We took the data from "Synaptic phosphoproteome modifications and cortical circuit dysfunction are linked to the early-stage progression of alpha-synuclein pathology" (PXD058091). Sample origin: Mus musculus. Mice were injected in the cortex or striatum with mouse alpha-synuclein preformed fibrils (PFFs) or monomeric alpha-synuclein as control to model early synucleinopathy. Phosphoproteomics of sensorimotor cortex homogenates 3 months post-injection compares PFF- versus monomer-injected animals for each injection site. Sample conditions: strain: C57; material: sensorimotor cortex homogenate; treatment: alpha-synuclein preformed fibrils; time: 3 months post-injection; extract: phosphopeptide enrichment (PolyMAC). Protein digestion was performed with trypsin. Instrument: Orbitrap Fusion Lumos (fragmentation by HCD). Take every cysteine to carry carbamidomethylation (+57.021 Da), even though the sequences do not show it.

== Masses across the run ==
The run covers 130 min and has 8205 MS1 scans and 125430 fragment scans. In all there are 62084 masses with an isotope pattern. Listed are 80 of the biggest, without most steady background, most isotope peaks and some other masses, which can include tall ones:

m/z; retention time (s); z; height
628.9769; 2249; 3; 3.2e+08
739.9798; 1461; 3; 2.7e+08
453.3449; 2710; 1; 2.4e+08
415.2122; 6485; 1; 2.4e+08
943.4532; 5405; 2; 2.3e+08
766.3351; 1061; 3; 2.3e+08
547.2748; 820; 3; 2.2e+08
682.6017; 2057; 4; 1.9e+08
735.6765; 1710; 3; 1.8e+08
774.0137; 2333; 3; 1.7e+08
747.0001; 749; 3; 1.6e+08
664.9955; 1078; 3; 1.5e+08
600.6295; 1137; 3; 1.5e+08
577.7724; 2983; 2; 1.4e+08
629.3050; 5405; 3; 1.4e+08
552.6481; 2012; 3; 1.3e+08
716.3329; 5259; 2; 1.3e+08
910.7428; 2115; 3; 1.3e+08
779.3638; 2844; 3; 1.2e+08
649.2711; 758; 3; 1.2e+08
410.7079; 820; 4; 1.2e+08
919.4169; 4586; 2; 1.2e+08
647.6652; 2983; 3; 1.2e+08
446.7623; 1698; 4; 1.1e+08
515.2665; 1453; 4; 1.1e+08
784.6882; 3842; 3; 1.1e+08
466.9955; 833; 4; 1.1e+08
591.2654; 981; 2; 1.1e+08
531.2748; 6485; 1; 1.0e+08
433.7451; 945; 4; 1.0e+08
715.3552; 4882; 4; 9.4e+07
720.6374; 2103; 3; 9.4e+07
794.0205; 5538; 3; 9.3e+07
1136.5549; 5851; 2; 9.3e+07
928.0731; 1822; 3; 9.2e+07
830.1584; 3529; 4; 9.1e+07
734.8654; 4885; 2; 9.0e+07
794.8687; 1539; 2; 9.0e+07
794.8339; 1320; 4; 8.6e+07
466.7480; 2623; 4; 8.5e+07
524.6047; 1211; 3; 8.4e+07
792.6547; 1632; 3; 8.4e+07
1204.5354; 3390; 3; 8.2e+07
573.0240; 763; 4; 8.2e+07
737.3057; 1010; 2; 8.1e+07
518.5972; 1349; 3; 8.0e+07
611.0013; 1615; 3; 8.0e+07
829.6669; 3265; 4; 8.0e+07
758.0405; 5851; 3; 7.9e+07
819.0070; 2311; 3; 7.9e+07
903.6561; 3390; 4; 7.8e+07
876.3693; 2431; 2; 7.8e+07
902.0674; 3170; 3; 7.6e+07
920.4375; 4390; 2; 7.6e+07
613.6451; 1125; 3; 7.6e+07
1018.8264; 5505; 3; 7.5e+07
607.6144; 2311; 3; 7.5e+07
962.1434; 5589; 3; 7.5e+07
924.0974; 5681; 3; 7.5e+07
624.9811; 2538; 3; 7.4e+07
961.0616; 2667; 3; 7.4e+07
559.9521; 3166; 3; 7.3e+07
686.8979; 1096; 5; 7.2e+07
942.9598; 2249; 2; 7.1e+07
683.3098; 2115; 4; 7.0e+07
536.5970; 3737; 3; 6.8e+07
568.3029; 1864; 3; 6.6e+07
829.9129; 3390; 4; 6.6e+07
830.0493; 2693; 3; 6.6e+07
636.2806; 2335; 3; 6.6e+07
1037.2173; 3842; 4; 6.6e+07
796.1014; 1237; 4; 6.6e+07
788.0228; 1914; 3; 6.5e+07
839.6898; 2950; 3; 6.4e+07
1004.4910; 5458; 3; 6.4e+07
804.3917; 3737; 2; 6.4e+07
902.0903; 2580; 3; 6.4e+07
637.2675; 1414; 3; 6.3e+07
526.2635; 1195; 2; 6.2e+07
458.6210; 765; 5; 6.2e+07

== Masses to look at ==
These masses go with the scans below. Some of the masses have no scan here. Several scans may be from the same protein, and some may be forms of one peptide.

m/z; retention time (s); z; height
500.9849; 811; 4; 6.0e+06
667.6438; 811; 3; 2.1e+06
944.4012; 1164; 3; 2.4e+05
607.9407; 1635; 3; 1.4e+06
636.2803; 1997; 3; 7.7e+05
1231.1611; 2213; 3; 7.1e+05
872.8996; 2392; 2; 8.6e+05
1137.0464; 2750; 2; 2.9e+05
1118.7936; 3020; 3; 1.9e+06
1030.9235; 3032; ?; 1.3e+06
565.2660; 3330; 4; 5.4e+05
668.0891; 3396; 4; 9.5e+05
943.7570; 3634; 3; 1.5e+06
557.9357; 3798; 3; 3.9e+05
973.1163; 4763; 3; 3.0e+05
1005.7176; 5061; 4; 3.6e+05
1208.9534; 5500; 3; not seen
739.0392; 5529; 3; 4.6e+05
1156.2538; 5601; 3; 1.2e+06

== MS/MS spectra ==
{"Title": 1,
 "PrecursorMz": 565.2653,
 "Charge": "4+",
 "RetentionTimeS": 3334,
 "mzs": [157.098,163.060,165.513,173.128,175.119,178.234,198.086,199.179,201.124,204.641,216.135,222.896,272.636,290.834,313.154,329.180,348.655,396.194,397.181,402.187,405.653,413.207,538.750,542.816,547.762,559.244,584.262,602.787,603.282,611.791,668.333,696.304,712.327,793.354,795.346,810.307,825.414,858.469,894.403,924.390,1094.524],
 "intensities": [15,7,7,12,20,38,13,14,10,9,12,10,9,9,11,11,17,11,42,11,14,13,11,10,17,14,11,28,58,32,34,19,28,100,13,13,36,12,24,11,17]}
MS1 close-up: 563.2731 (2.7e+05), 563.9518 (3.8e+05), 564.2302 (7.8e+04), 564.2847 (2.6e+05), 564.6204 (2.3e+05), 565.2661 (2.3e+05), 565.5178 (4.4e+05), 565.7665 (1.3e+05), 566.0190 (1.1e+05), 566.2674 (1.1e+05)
Annotated peaks: 173.128 int SL-CO; 175.119 y1+; 201.124 int SL; 216.135 b2+; 313.154 int PSQ; 348.655 y5++; 397.181 y6++; 405.653 b7++; 413.207 b8-H3PO4++; 547.762 y9++; 559.244 y4+; 584.262 b6-H3PO4+; 602.787 y10-H2O++; 603.282 y10-NH3++; 611.791 y10++; 668.333 y11++; 696.304 y5+; 712.327 b7-H3PO4+; 793.354 y6+; 810.307 b7+; 825.414 b8-H3PO4+; 894.403 y7+; 1094.524 y9+
Assignment: SKS(ph)DPSQLIQSLTPHSCHR (70%) or SKSDPS(ph)QLIQSLTPHSCHR (25%) or S(ph)KSDPSQLIQSLTPHSCHR (5%)
Source protein: Tumor necrosis factor alpha-induced protein 3 (Tnfaip3, Q60769)

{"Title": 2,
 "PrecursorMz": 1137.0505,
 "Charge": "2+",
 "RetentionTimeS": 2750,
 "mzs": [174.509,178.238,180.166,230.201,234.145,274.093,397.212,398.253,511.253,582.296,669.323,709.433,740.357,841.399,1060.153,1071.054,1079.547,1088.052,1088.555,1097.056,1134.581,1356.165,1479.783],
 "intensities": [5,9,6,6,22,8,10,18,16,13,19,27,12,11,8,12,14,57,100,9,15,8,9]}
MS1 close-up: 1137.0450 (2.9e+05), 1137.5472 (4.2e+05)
Annotated peaks: 234.145 y2+; 397.212 y3+; 398.253 b3+; 511.253 y4+; 582.296 y5+; 669.323 y6+; 709.433 b6+; 740.357 y7+; 841.399 y8+; 1088.052 precursor-H3PO4++; 1088.555 precursor-H3PO4++ isotope; 1134.581 b11-H3PO4+
Assignment: LQRPLTPGS(ph)SDSLTASANYSK (45%) or LQRPLTPGSS(ph)DSLTASANYSK (40%) or LQRPLTPGSSDS(ph)LTASANYSK (10%)
Source protein: Triple functional domain protein (Trio, Q0KL02)

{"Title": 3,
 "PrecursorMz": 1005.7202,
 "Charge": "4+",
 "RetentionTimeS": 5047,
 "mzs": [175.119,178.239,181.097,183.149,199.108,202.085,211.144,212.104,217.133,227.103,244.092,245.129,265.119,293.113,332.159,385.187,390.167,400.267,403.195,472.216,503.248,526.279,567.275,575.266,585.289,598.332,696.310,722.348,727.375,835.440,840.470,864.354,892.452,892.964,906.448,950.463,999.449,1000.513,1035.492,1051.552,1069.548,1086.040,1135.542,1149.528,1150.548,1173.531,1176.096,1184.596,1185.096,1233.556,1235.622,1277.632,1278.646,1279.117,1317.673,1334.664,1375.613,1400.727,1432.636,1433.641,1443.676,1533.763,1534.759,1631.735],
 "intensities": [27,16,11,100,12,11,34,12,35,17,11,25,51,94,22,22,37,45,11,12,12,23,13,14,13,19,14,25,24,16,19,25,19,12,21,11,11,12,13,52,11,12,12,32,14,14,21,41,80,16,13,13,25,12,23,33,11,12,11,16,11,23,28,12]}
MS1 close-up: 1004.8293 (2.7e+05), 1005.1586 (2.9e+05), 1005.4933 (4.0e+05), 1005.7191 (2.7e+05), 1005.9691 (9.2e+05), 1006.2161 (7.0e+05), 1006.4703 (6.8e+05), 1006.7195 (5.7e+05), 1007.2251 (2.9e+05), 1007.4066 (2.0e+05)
Annotated peaks: 175.119 y1+; 181.097 int TP-H2O; 183.149 int PI-CO; 199.108 int TP; 211.144 int PI; 212.104 int PN; 217.133 int PF-CO; 227.103 int EP; 244.092 int NE; 245.129 int PF; 265.119 a2+; 293.113 b2+; 332.159 int PFS; 390.167 b3+; 400.267 y3+; 403.195 int PFSA; 503.248 b4+; 526.279 y9-H3PO4++; 567.275 y4+; 575.266 y9++; 585.289 int PTGITD; 598.332 y5-H3PO4+; 696.310 y5+; 727.375 y6-H3PO4+; 840.470 y7-H3PO4+; 892.452 y16-H3PO4++; 1000.513 y18-H3PO4++; 1051.552 y9-H3PO4+; 1149.528 y9+; 1184.596 y22-H3PO4++; 1185.096 y22-H3PO4++ isotope; 1277.632 y11-H3PO4+; 1278.646 y24-H3PO4++; 1334.664 y12-H3PO4+; 1375.613 y11+; 1432.636 y12+; 1433.641 y12+ isotope; 1533.763 y14-H3PO4+; 1534.759 y14-H3PO4+ isotope; 1631.735 y14+
Assignment: YEPIPFSASMNESTPTGITDHIAQGPEPNLEES(ph)PKR (90%)
Source protein: OCIA domain-containing protein 1 (Ociad1, Q9CRD0)

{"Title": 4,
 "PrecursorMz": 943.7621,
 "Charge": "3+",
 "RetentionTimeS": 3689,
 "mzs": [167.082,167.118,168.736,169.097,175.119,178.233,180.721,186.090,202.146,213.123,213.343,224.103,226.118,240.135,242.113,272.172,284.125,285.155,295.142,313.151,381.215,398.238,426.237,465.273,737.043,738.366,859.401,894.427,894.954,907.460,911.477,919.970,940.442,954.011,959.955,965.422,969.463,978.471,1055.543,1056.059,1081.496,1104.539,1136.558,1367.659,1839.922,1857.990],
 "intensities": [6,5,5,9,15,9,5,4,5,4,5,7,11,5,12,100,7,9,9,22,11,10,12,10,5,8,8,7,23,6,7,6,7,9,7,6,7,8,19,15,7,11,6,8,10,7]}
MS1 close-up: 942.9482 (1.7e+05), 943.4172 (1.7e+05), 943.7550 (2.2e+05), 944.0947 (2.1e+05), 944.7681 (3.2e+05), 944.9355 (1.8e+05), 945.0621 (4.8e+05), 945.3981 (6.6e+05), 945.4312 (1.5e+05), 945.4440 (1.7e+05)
Annotated peaks: 175.119 y1+; 224.103 b3-H2O+; 226.118 int GPA; 242.113 b3+; 272.172 y2+; 284.125 int PEG; 285.155 a4+; 295.142 b4-H2O+; 313.151 b4+; 398.238 a5+; 426.237 b5+; 907.460 b10+
Assignment: SGPALPPEGTLARS(ph)PS(ph)IDS(ph)IQKDPR (50%) or SGPALPPEGT(ph)LARS(ph)PSIDS(ph)IQKDPR (10%) or SGPALPPEGT(ph)LARS(ph)PS(ph)IDSIQKDPR (5%)
Source protein: Catenin delta-2 (Ctnnd2, O35927), if the peptide is right

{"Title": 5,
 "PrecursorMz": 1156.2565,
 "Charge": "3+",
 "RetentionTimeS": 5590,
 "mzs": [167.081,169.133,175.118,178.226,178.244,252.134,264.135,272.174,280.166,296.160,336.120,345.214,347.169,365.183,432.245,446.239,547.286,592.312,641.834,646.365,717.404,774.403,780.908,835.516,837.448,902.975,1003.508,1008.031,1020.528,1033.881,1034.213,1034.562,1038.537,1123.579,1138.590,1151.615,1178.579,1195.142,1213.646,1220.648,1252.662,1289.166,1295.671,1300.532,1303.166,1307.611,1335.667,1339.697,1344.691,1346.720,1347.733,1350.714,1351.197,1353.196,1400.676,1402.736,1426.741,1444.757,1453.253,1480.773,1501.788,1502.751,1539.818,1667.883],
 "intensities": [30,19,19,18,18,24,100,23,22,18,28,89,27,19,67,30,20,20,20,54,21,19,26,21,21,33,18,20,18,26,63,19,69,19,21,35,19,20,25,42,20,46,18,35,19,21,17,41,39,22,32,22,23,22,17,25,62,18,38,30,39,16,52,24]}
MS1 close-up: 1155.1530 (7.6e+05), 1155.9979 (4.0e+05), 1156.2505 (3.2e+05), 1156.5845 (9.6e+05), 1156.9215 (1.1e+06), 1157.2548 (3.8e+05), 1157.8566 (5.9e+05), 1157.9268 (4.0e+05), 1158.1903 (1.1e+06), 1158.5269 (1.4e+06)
Annotated peaks: 296.160 int PPT; 345.214 y3+; 432.245 y4+; 646.365 y6+; 717.404 y7+; 902.975 y17++; 1008.031 y19++; 1020.528 y10-H2O+; 1038.537 y10+; 1123.579 precursor-H3PO4+++; 1138.590 y22++; 1151.615 y11+; 1195.142 y23++; 1252.662 y12+; 1289.166 y25++; 1339.697 y13+; 1344.691 y26-NH3++; 1353.196 y26++; 1402.736 y27++; 1426.741 y14+; 1444.757 y28-NH3++; 1453.253 y28++; 1501.788 y29++; 1539.818 y15+; 1667.883 y16+
Assignment: VTS(ph)PPTVQSTISSSPIHQLSSTIGTYATLSPTK (80%) or VT(ph)SPPTVQSTISSSPIHQLSSTIGTYATLSPTK (15%)
Source protein: Catenin delta-2 (Ctnnd2, O35927)

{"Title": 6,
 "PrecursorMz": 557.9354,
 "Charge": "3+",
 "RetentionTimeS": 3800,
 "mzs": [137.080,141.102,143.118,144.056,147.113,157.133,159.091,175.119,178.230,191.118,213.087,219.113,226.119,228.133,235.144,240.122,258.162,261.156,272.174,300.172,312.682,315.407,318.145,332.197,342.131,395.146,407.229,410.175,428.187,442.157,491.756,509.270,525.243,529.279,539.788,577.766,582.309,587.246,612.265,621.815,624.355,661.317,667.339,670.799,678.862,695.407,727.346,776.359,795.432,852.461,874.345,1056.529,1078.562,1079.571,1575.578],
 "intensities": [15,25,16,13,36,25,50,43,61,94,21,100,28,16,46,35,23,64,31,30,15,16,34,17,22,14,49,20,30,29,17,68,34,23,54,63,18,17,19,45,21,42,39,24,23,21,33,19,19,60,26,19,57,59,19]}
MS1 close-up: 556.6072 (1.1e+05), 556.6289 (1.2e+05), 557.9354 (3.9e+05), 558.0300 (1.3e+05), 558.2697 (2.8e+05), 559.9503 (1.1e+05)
Annotated peaks: 147.113 y1+; 159.091 immonium W; 191.118 a2+; 219.113 b2+; 261.156 y2+; 332.197 b3+; 395.146 int GRT(ph); 407.229 b7-NH3++; 577.766 y10++; 621.815 y11-H3PO4++; 661.317 y6+; 670.799 y11++; 727.346 y12++
Assignment: FALWVGRT(ph)PTSDNK (85%)
Source protein: Triple functional domain protein (Trio, Q0KL02)

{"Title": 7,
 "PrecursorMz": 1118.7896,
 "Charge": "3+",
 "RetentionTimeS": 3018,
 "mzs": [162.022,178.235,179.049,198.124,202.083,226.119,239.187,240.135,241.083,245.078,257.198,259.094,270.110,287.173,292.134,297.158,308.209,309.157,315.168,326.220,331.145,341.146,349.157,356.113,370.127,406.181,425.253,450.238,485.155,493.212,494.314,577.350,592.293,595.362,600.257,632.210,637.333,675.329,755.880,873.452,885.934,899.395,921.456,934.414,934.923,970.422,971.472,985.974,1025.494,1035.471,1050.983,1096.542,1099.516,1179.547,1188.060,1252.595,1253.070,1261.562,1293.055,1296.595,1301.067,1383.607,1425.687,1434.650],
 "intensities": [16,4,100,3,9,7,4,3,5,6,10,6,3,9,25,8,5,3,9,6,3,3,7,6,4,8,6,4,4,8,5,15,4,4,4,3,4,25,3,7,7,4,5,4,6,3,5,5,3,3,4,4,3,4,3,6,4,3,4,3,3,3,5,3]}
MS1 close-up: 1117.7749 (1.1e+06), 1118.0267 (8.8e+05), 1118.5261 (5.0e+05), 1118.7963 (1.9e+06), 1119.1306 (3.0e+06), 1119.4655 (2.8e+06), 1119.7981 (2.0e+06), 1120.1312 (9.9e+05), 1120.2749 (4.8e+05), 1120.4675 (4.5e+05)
Annotated peaks: 179.049 y1+; 198.124 int PQ-CO; 202.083 int SGG; 226.119 int PQ; 239.187 b2-H2O+; 241.083 int EE-H2O; 245.078 int ED; 257.198 b2+; 259.094 int EE; 270.110 int PDG; 292.134 y2+; 297.158 int PQA; 315.168 int SGGL; 326.220 b3-H3PO4+; 331.145 y3-H2O+; 341.146 int PDGA; 349.157 y3+; 406.181 y4+; 425.253 int PQAK; 493.212 y5+; 494.314 b5-H3PO4+; 592.293 b5+; 637.333 int PQAKPD; 675.329 b6-H3PO4+; 755.880 b15-H3PO4++; 934.414 b18++; 934.923 b18++ isotope; 971.472 b9-H3PO4+; 1179.547 b10-H2O+; 1301.067 b25-H3PO4++
Assignment: KKS(ph)PAT(ph)PQAKPDGAAGMAAEEEEDEYSGGLC (90%)
Source protein: Gamma-soluble NSF attachment protein (Napg, Q9CWZ7)

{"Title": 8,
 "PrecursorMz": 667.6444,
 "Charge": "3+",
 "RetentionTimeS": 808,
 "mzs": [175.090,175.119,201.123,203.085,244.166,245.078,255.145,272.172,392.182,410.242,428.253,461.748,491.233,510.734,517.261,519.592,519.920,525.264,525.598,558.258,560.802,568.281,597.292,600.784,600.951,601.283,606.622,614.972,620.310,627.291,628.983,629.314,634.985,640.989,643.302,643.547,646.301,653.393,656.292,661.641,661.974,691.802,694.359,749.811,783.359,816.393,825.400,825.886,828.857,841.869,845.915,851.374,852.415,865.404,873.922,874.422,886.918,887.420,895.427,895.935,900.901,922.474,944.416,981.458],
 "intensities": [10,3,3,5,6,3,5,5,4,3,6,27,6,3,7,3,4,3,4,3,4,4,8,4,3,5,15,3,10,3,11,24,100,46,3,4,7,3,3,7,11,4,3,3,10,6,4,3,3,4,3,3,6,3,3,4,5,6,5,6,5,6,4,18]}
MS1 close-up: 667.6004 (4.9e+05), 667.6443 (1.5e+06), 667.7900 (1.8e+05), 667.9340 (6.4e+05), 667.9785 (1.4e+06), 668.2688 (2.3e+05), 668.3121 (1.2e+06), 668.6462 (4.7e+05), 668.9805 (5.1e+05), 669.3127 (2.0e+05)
Annotated peaks: 175.119 y1+; 201.123 b2+; 255.145 y2-NH3+; 272.172 y2+; 392.182 y6++; 461.748 b8-H3PO4++; 491.233 y8++; 510.734 b8++; 560.802 b10-H3PO4++; 600.784 b10-H2O++; 601.283 b10-H2O++ isotope; 634.985 precursor-H3PO4+++; 646.301 y5+; 661.641 precursor-H2O+++; 661.974 precursor-H2O+++ isotope; 783.359 y6+; 816.393 b14-H3PO4++; 895.427 y15-H3PO4++; 895.935 y15-H3PO4++ isotope; 900.901 y14++; 944.416 y15++; 981.458 y8+
Assignment: ISENPRRS(ph)PTHEMNPR (99%)
Source protein: Opalin (Opalin, Q7M750)

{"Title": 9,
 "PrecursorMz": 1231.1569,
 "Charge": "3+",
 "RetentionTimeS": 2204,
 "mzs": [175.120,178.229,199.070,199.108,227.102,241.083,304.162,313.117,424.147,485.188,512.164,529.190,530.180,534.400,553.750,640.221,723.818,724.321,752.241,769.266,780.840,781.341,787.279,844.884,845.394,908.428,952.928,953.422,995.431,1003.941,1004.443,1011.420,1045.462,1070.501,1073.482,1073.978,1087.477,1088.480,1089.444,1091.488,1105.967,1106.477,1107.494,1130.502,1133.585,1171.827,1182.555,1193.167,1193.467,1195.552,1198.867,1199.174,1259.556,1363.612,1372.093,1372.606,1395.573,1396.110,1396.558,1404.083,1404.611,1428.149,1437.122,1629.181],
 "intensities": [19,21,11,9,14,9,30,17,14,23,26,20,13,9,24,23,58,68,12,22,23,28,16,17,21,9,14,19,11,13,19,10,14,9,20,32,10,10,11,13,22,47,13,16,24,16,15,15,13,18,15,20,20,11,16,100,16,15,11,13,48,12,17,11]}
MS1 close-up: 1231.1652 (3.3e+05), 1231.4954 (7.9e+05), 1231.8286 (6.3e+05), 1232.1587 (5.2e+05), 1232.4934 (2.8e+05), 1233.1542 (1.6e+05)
Annotated peaks: 175.120 y1+; 199.070 b2-H2O+; 304.162 y2+; 485.188 int EPEE; 530.180 b5-H3PO4+; 553.750 y8++; 723.818 y11++; 724.321 y11++ isotope; 780.840 y12++; 781.341 y12++ isotope; 787.279 b7-H3PO4+; 844.884 y13++; 952.928 y15++; 953.422 y15++ isotope; 1088.480 y8-H2O+
Assignment: ESES(ph)DQEPEEEIGM(ox)TSEKNPQDEQERMEER (35%) or ES(ph)ESDQEPEEEIGM(ox)TSEKNPQDEQERMEER (35%) or ESESDQEPEEEIGM(ox)T(ph)SEKNPQDEQERMEER (15%)
Source protein: a variant or close relative of Ankyrin-2 (Ank2, Q8C8R3)

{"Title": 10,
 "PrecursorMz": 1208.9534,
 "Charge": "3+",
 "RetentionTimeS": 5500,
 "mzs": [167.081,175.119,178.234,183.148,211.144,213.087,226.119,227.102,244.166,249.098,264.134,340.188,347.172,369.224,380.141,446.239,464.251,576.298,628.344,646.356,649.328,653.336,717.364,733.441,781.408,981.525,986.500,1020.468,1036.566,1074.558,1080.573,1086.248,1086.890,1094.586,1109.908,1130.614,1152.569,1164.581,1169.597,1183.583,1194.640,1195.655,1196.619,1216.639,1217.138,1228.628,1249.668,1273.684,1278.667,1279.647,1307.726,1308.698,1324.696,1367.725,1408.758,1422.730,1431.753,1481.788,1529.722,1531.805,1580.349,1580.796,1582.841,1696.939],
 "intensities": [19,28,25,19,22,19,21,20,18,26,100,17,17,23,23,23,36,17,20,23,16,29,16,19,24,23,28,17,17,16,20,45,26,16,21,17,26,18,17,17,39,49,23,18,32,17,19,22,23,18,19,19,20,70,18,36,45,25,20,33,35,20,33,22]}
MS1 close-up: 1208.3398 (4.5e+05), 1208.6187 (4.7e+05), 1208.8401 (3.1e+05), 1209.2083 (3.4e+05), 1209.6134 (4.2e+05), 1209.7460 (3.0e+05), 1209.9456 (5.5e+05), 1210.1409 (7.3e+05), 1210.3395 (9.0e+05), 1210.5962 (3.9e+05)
Annotated peaks: 175.119 y1+; 464.251 b5-H3PO4+; 1036.566 y9+; 1194.640 y11+; 1216.639 y23++; 1217.138 y23++ isotope; 1307.726 y12+; 1408.758 y13+; 1422.730 y27-NH3++; 1582.841 y15+
Assignment: VTS(ph)PPTVQSTISSSPIHQLSSTIGTYATLSPTKR as its M+2 isotope (30%) or VT(ph)SPPTVQSTISSSPIHQLSSTIGTYATLSPTKR as its M+2 isotope (10%) or VTSPPTVQS(ph)TISSSPIHQLSSTIGTYATLSPTKR as its M+2 isotope (10%) or VTSPPT(ph)VQSTISSSPIHQLSSTIGTYATLSPTKR as its M+2 isotope (5%)
Source protein: Catenin delta-2 (Ctnnd2, O35927), if the peptide is right

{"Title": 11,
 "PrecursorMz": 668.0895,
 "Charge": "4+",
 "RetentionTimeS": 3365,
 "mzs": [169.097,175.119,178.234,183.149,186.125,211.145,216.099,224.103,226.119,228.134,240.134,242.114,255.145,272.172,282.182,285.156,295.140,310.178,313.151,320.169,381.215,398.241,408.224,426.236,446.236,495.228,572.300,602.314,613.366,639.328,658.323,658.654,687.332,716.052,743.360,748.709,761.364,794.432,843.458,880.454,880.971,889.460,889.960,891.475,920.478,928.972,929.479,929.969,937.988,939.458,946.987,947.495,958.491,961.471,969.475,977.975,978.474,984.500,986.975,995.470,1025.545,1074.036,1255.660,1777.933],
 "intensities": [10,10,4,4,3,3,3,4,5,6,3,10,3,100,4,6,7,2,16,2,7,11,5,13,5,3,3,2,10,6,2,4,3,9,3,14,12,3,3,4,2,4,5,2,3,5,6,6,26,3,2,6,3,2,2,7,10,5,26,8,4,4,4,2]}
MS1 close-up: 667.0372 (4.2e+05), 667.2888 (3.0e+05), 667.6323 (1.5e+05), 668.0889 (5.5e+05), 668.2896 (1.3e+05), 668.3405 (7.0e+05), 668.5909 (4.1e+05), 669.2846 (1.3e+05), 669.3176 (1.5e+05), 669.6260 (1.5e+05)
Annotated peaks: 169.097 int PA; 175.119 y1+; 183.149 int LP-CO; 211.145 int LP; 224.103 b3-H2O+; 226.119 int GPA; 242.114 b3+; 255.145 y2-NH3+; 272.172 y2+; 282.182 int PAL; 285.156 a4+; 295.140 b4-H2O+; 313.151 b4+; 320.169 y8+++; 398.241 a5+; 408.224 b5-H2O+; 426.236 b5+; 748.709 y20+++; 843.458 y7+; 958.491 y8+; 1074.036 y19++; 1255.660 y11+
Assignment: SGPALPPEGTLARS(ph)PSIDSIQKDPR (75%) or SGPALPPEGT(ph)LARSPSIDSIQKDPR (10%)
Source protein: Catenin delta-2 (Ctnnd2, O35927)

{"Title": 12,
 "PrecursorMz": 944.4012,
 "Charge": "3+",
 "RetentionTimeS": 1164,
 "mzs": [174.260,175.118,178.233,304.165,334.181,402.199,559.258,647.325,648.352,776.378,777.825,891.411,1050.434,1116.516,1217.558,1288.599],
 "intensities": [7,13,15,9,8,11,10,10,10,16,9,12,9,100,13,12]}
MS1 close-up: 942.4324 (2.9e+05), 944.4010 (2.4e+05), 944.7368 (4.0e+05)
Annotated peaks: 175.118 y1+; 304.165 y2+; 402.199 b4+; 647.325 y5+; 776.378 y6+; 891.411 y7+; 1050.434 b10-H2O+; 1116.516 y9+; 1217.558 y10+; 1288.599 y11+
Assignment: KSADAGS(ph)QKDSDDSAATPQDETIEER (35%) or KSADAGSQKDS(ph)DDSAATPQDETIEER (30%) or KSADAGSQKDSDDS(ph)AATPQDETIEER (20%) or KS(ph)ADAGSQKDSDDSAATPQDETIEER (5%)
Source protein: Triple functional domain protein (Trio, Q0KL02)

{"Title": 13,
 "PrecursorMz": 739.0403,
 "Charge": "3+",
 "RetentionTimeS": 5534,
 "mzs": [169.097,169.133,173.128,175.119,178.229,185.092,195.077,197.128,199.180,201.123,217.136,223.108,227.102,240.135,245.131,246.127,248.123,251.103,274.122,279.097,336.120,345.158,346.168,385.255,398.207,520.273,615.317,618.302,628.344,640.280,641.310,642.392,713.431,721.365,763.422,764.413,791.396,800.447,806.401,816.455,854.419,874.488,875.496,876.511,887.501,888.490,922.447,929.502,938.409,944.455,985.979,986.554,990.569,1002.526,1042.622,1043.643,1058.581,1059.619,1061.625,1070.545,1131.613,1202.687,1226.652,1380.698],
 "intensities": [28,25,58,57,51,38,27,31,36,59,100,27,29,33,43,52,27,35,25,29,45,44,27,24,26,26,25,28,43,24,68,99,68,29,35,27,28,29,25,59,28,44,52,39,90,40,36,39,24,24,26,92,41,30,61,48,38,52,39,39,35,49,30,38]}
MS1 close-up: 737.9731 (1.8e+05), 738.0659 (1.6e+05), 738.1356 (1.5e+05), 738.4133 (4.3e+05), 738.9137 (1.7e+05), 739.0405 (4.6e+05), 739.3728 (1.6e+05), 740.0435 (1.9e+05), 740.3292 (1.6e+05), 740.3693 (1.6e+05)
Annotated peaks: 175.119 y1+; 223.108 a2+; 251.103 b2+; 385.255 y3+; 642.392 y6+; 713.431 y7+; 887.501 y9+; 986.554 y10+
Assignment: SYSTSS(ph)PINIVVSSAGLSPIR (50%) or SYSTS(ph)SPINIVVSSAGLSPIR (15%) or SYS(ph)TSSPINIVVSSAGLSPIR (10%) or SYST(ph)SSPINIVVSSAGLSPIR (10%)
Source protein: Catenin delta-2 (Ctnnd2, O35927)

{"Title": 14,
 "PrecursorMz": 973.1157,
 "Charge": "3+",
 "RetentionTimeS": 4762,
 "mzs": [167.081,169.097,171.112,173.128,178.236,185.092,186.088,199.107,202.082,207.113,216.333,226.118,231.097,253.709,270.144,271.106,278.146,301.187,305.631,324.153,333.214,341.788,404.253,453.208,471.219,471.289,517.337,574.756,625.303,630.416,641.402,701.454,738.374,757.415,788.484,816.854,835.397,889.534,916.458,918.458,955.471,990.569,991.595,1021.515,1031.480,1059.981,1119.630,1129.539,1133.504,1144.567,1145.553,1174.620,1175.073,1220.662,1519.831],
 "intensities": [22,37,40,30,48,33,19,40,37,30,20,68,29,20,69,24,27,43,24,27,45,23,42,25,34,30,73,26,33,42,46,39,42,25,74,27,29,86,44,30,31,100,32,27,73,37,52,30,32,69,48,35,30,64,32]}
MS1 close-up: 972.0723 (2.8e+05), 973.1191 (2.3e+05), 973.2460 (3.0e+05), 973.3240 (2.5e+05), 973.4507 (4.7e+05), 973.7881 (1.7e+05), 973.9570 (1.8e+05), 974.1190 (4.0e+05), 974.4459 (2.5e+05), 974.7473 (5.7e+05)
Annotated peaks: 202.082 b2+; 271.106 b3-H2O+; 333.214 y3+; 404.253 y4+; 471.219 b5-H3PO4+; 517.337 y5+; 625.303 b7-H3PO4+; 630.416 y6+; 701.454 y7+; 738.374 b8-H3PO4+; 788.484 y8+; 889.534 y9+; 990.569 y10+; 1119.630 y11+; 1175.073 y24++; 1220.662 y12+
Assignment: NSSLS(ph)PGLNTSNGDGSETETTSAILASVK (65%) or NSS(ph)LSPGLNTSNGDGSETETTSAILASVK (25%)
Source protein: Catenin delta-2 (Ctnnd2, O35927)

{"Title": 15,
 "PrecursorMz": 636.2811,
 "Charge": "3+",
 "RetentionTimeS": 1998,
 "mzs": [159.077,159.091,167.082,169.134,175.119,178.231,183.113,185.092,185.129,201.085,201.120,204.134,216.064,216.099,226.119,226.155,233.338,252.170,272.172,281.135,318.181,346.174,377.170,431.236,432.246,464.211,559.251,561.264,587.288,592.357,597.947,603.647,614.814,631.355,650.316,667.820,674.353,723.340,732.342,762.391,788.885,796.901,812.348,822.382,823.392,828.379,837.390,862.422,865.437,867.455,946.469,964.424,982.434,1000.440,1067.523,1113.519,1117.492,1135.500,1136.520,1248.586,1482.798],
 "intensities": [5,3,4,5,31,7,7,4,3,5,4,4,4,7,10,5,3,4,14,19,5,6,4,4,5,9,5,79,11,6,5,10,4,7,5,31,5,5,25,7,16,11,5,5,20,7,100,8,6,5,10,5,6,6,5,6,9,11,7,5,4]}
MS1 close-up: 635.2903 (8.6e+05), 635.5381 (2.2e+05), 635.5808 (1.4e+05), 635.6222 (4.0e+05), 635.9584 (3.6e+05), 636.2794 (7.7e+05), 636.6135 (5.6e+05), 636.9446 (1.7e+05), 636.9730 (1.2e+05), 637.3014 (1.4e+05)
Annotated peaks: 167.082 int PS-H2O; 175.119 y1+; 185.092 int PS; 281.135 y5++; 346.174 b3-H3PO4+; 464.211 y4+; 561.264 y5+; 667.820 y13++; 674.353 y6+; 723.340 y14-H2O++; 732.342 y14++; 788.885 y15++; 823.392 y16-H3PO4++; 862.422 y8+; 1135.500 b11-H3PO4+; 1248.586 b12-H3PO4+
Assignment: YS(ph)LEGGRSDSTIPSSDR (99%)
Source protein: a variant or close relative of Ankyrin-2 (Ank2, Q8C8R3)

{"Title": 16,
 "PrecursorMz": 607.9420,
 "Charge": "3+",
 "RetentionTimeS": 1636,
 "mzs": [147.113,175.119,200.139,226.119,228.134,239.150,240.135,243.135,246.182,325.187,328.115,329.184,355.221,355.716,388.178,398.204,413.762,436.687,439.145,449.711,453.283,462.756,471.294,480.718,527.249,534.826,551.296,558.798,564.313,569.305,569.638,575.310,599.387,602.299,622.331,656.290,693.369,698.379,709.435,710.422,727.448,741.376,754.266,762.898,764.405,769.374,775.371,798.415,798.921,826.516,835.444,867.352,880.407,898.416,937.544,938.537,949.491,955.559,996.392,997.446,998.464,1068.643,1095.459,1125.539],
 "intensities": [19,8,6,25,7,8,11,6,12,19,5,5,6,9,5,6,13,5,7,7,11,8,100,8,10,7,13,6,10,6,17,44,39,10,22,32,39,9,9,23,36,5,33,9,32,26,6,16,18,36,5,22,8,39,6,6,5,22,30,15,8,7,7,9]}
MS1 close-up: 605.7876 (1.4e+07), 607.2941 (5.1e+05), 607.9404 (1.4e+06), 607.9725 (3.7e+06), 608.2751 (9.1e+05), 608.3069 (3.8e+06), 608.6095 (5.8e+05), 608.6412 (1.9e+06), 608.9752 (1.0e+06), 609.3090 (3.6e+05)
Annotated peaks: 175.119 y1+; 388.178 b8-H3PO4++; 480.718 b10-H3PO4++; 551.296 y4+; 622.331 y5+; 693.369 y6+; 764.405 y7+; 775.371 b16-H3PO4++; 835.444 y8+; 949.491 y9+
Assignment: TGS(ph)QHGPQNAAAATFQR (50%) or T(ph)GSQHGPQNAAAATFQR (40%)
Source protein: Catenin delta-2 (Ctnnd2, O35927)

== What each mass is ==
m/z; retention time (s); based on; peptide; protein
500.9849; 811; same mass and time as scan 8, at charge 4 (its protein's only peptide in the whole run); ISENPRRS(ph)PTHEMNPR; Opalin (rests on one peptide)
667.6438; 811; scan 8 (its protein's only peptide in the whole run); ISENPRRS(ph)PTHEMNPR; Opalin (rests on one peptide)
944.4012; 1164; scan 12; KSADAGS(ph)QKDSDDSAATPQDETIEER (site uncertain); Trio
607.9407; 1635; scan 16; TGS(ph)QHGPQNAAAATFQR (site uncertain); Ctnnd2
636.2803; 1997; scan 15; YS(ph)LEGGRSDSTIPSSDR; a variant or close relative of Ank2
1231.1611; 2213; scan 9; ESES(ph)DQEPEEEIGM(ox)TSEKNPQDEQERMEER (site uncertain); a variant or close relative of Ank2
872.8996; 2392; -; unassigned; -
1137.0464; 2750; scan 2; LQRPLTPGS(ph)SDSLTASANYSK (site uncertain); Trio
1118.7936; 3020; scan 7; KKS(ph)PAT(ph)PQAKPDGAAGMAAEEEEDEYSGGLC; Napg
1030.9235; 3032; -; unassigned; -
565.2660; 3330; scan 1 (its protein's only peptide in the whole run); SKS(ph)DPSQLIQSLTPHSCHR (site uncertain); Tnfaip3 (rests on one peptide)
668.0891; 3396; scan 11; SGPALPPEGTLARS(ph)PSIDSIQKDPR (site uncertain); Ctnnd2
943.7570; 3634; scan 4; SGPALPPEGTLARS(ph)PS(ph)IDS(ph)IQKDPR (uncertain); Ctnnd2, if the peptide is right
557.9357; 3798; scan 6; FALWVGRT(ph)PTSDNK; Trio
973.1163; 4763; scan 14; NSSLS(ph)PGLNTSNGDGSETETTSAILASVK (site uncertain); Ctnnd2
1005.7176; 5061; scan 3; YEPIPFSASMNESTPTGITDHIAQGPEPNLEES(ph)PKR; Ociad1
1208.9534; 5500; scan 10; VTS(ph)PPTVQSTISSSPIHQLSSTIGTYATLSPTKR as its M+2 isotope (only a guess); Ctnnd2, if the peptide is right
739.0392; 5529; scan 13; SYSTSS(ph)PINIVVSSAGLSPIR (site uncertain); Ctnnd2
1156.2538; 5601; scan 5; VTS(ph)PPTVQSTISSSPIHQLSSTIGTYATLSPTK (site uncertain); Ctnnd2

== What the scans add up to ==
- Scans 2, 6 and 12: 3 peptides of Triple functional domain protein (Trio, Q0KL02). These scans cover residues 512-532, 1555-1568 and 1808-1833 of its 3102 residues.
- Scans 5, 11, 13, 14 and 16: 5 peptides of Catenin delta-2 (Ctnnd2, O35927). These scans cover residues 28-56, 307-360, 469-485 and 516-540 of its 1247 residues. Scans 4 and 10 may belong here too.
- Scans 9 and 15: 2 peptides of Ankyrin-2 (Ank2, Q8C8R3) or of its close relatives.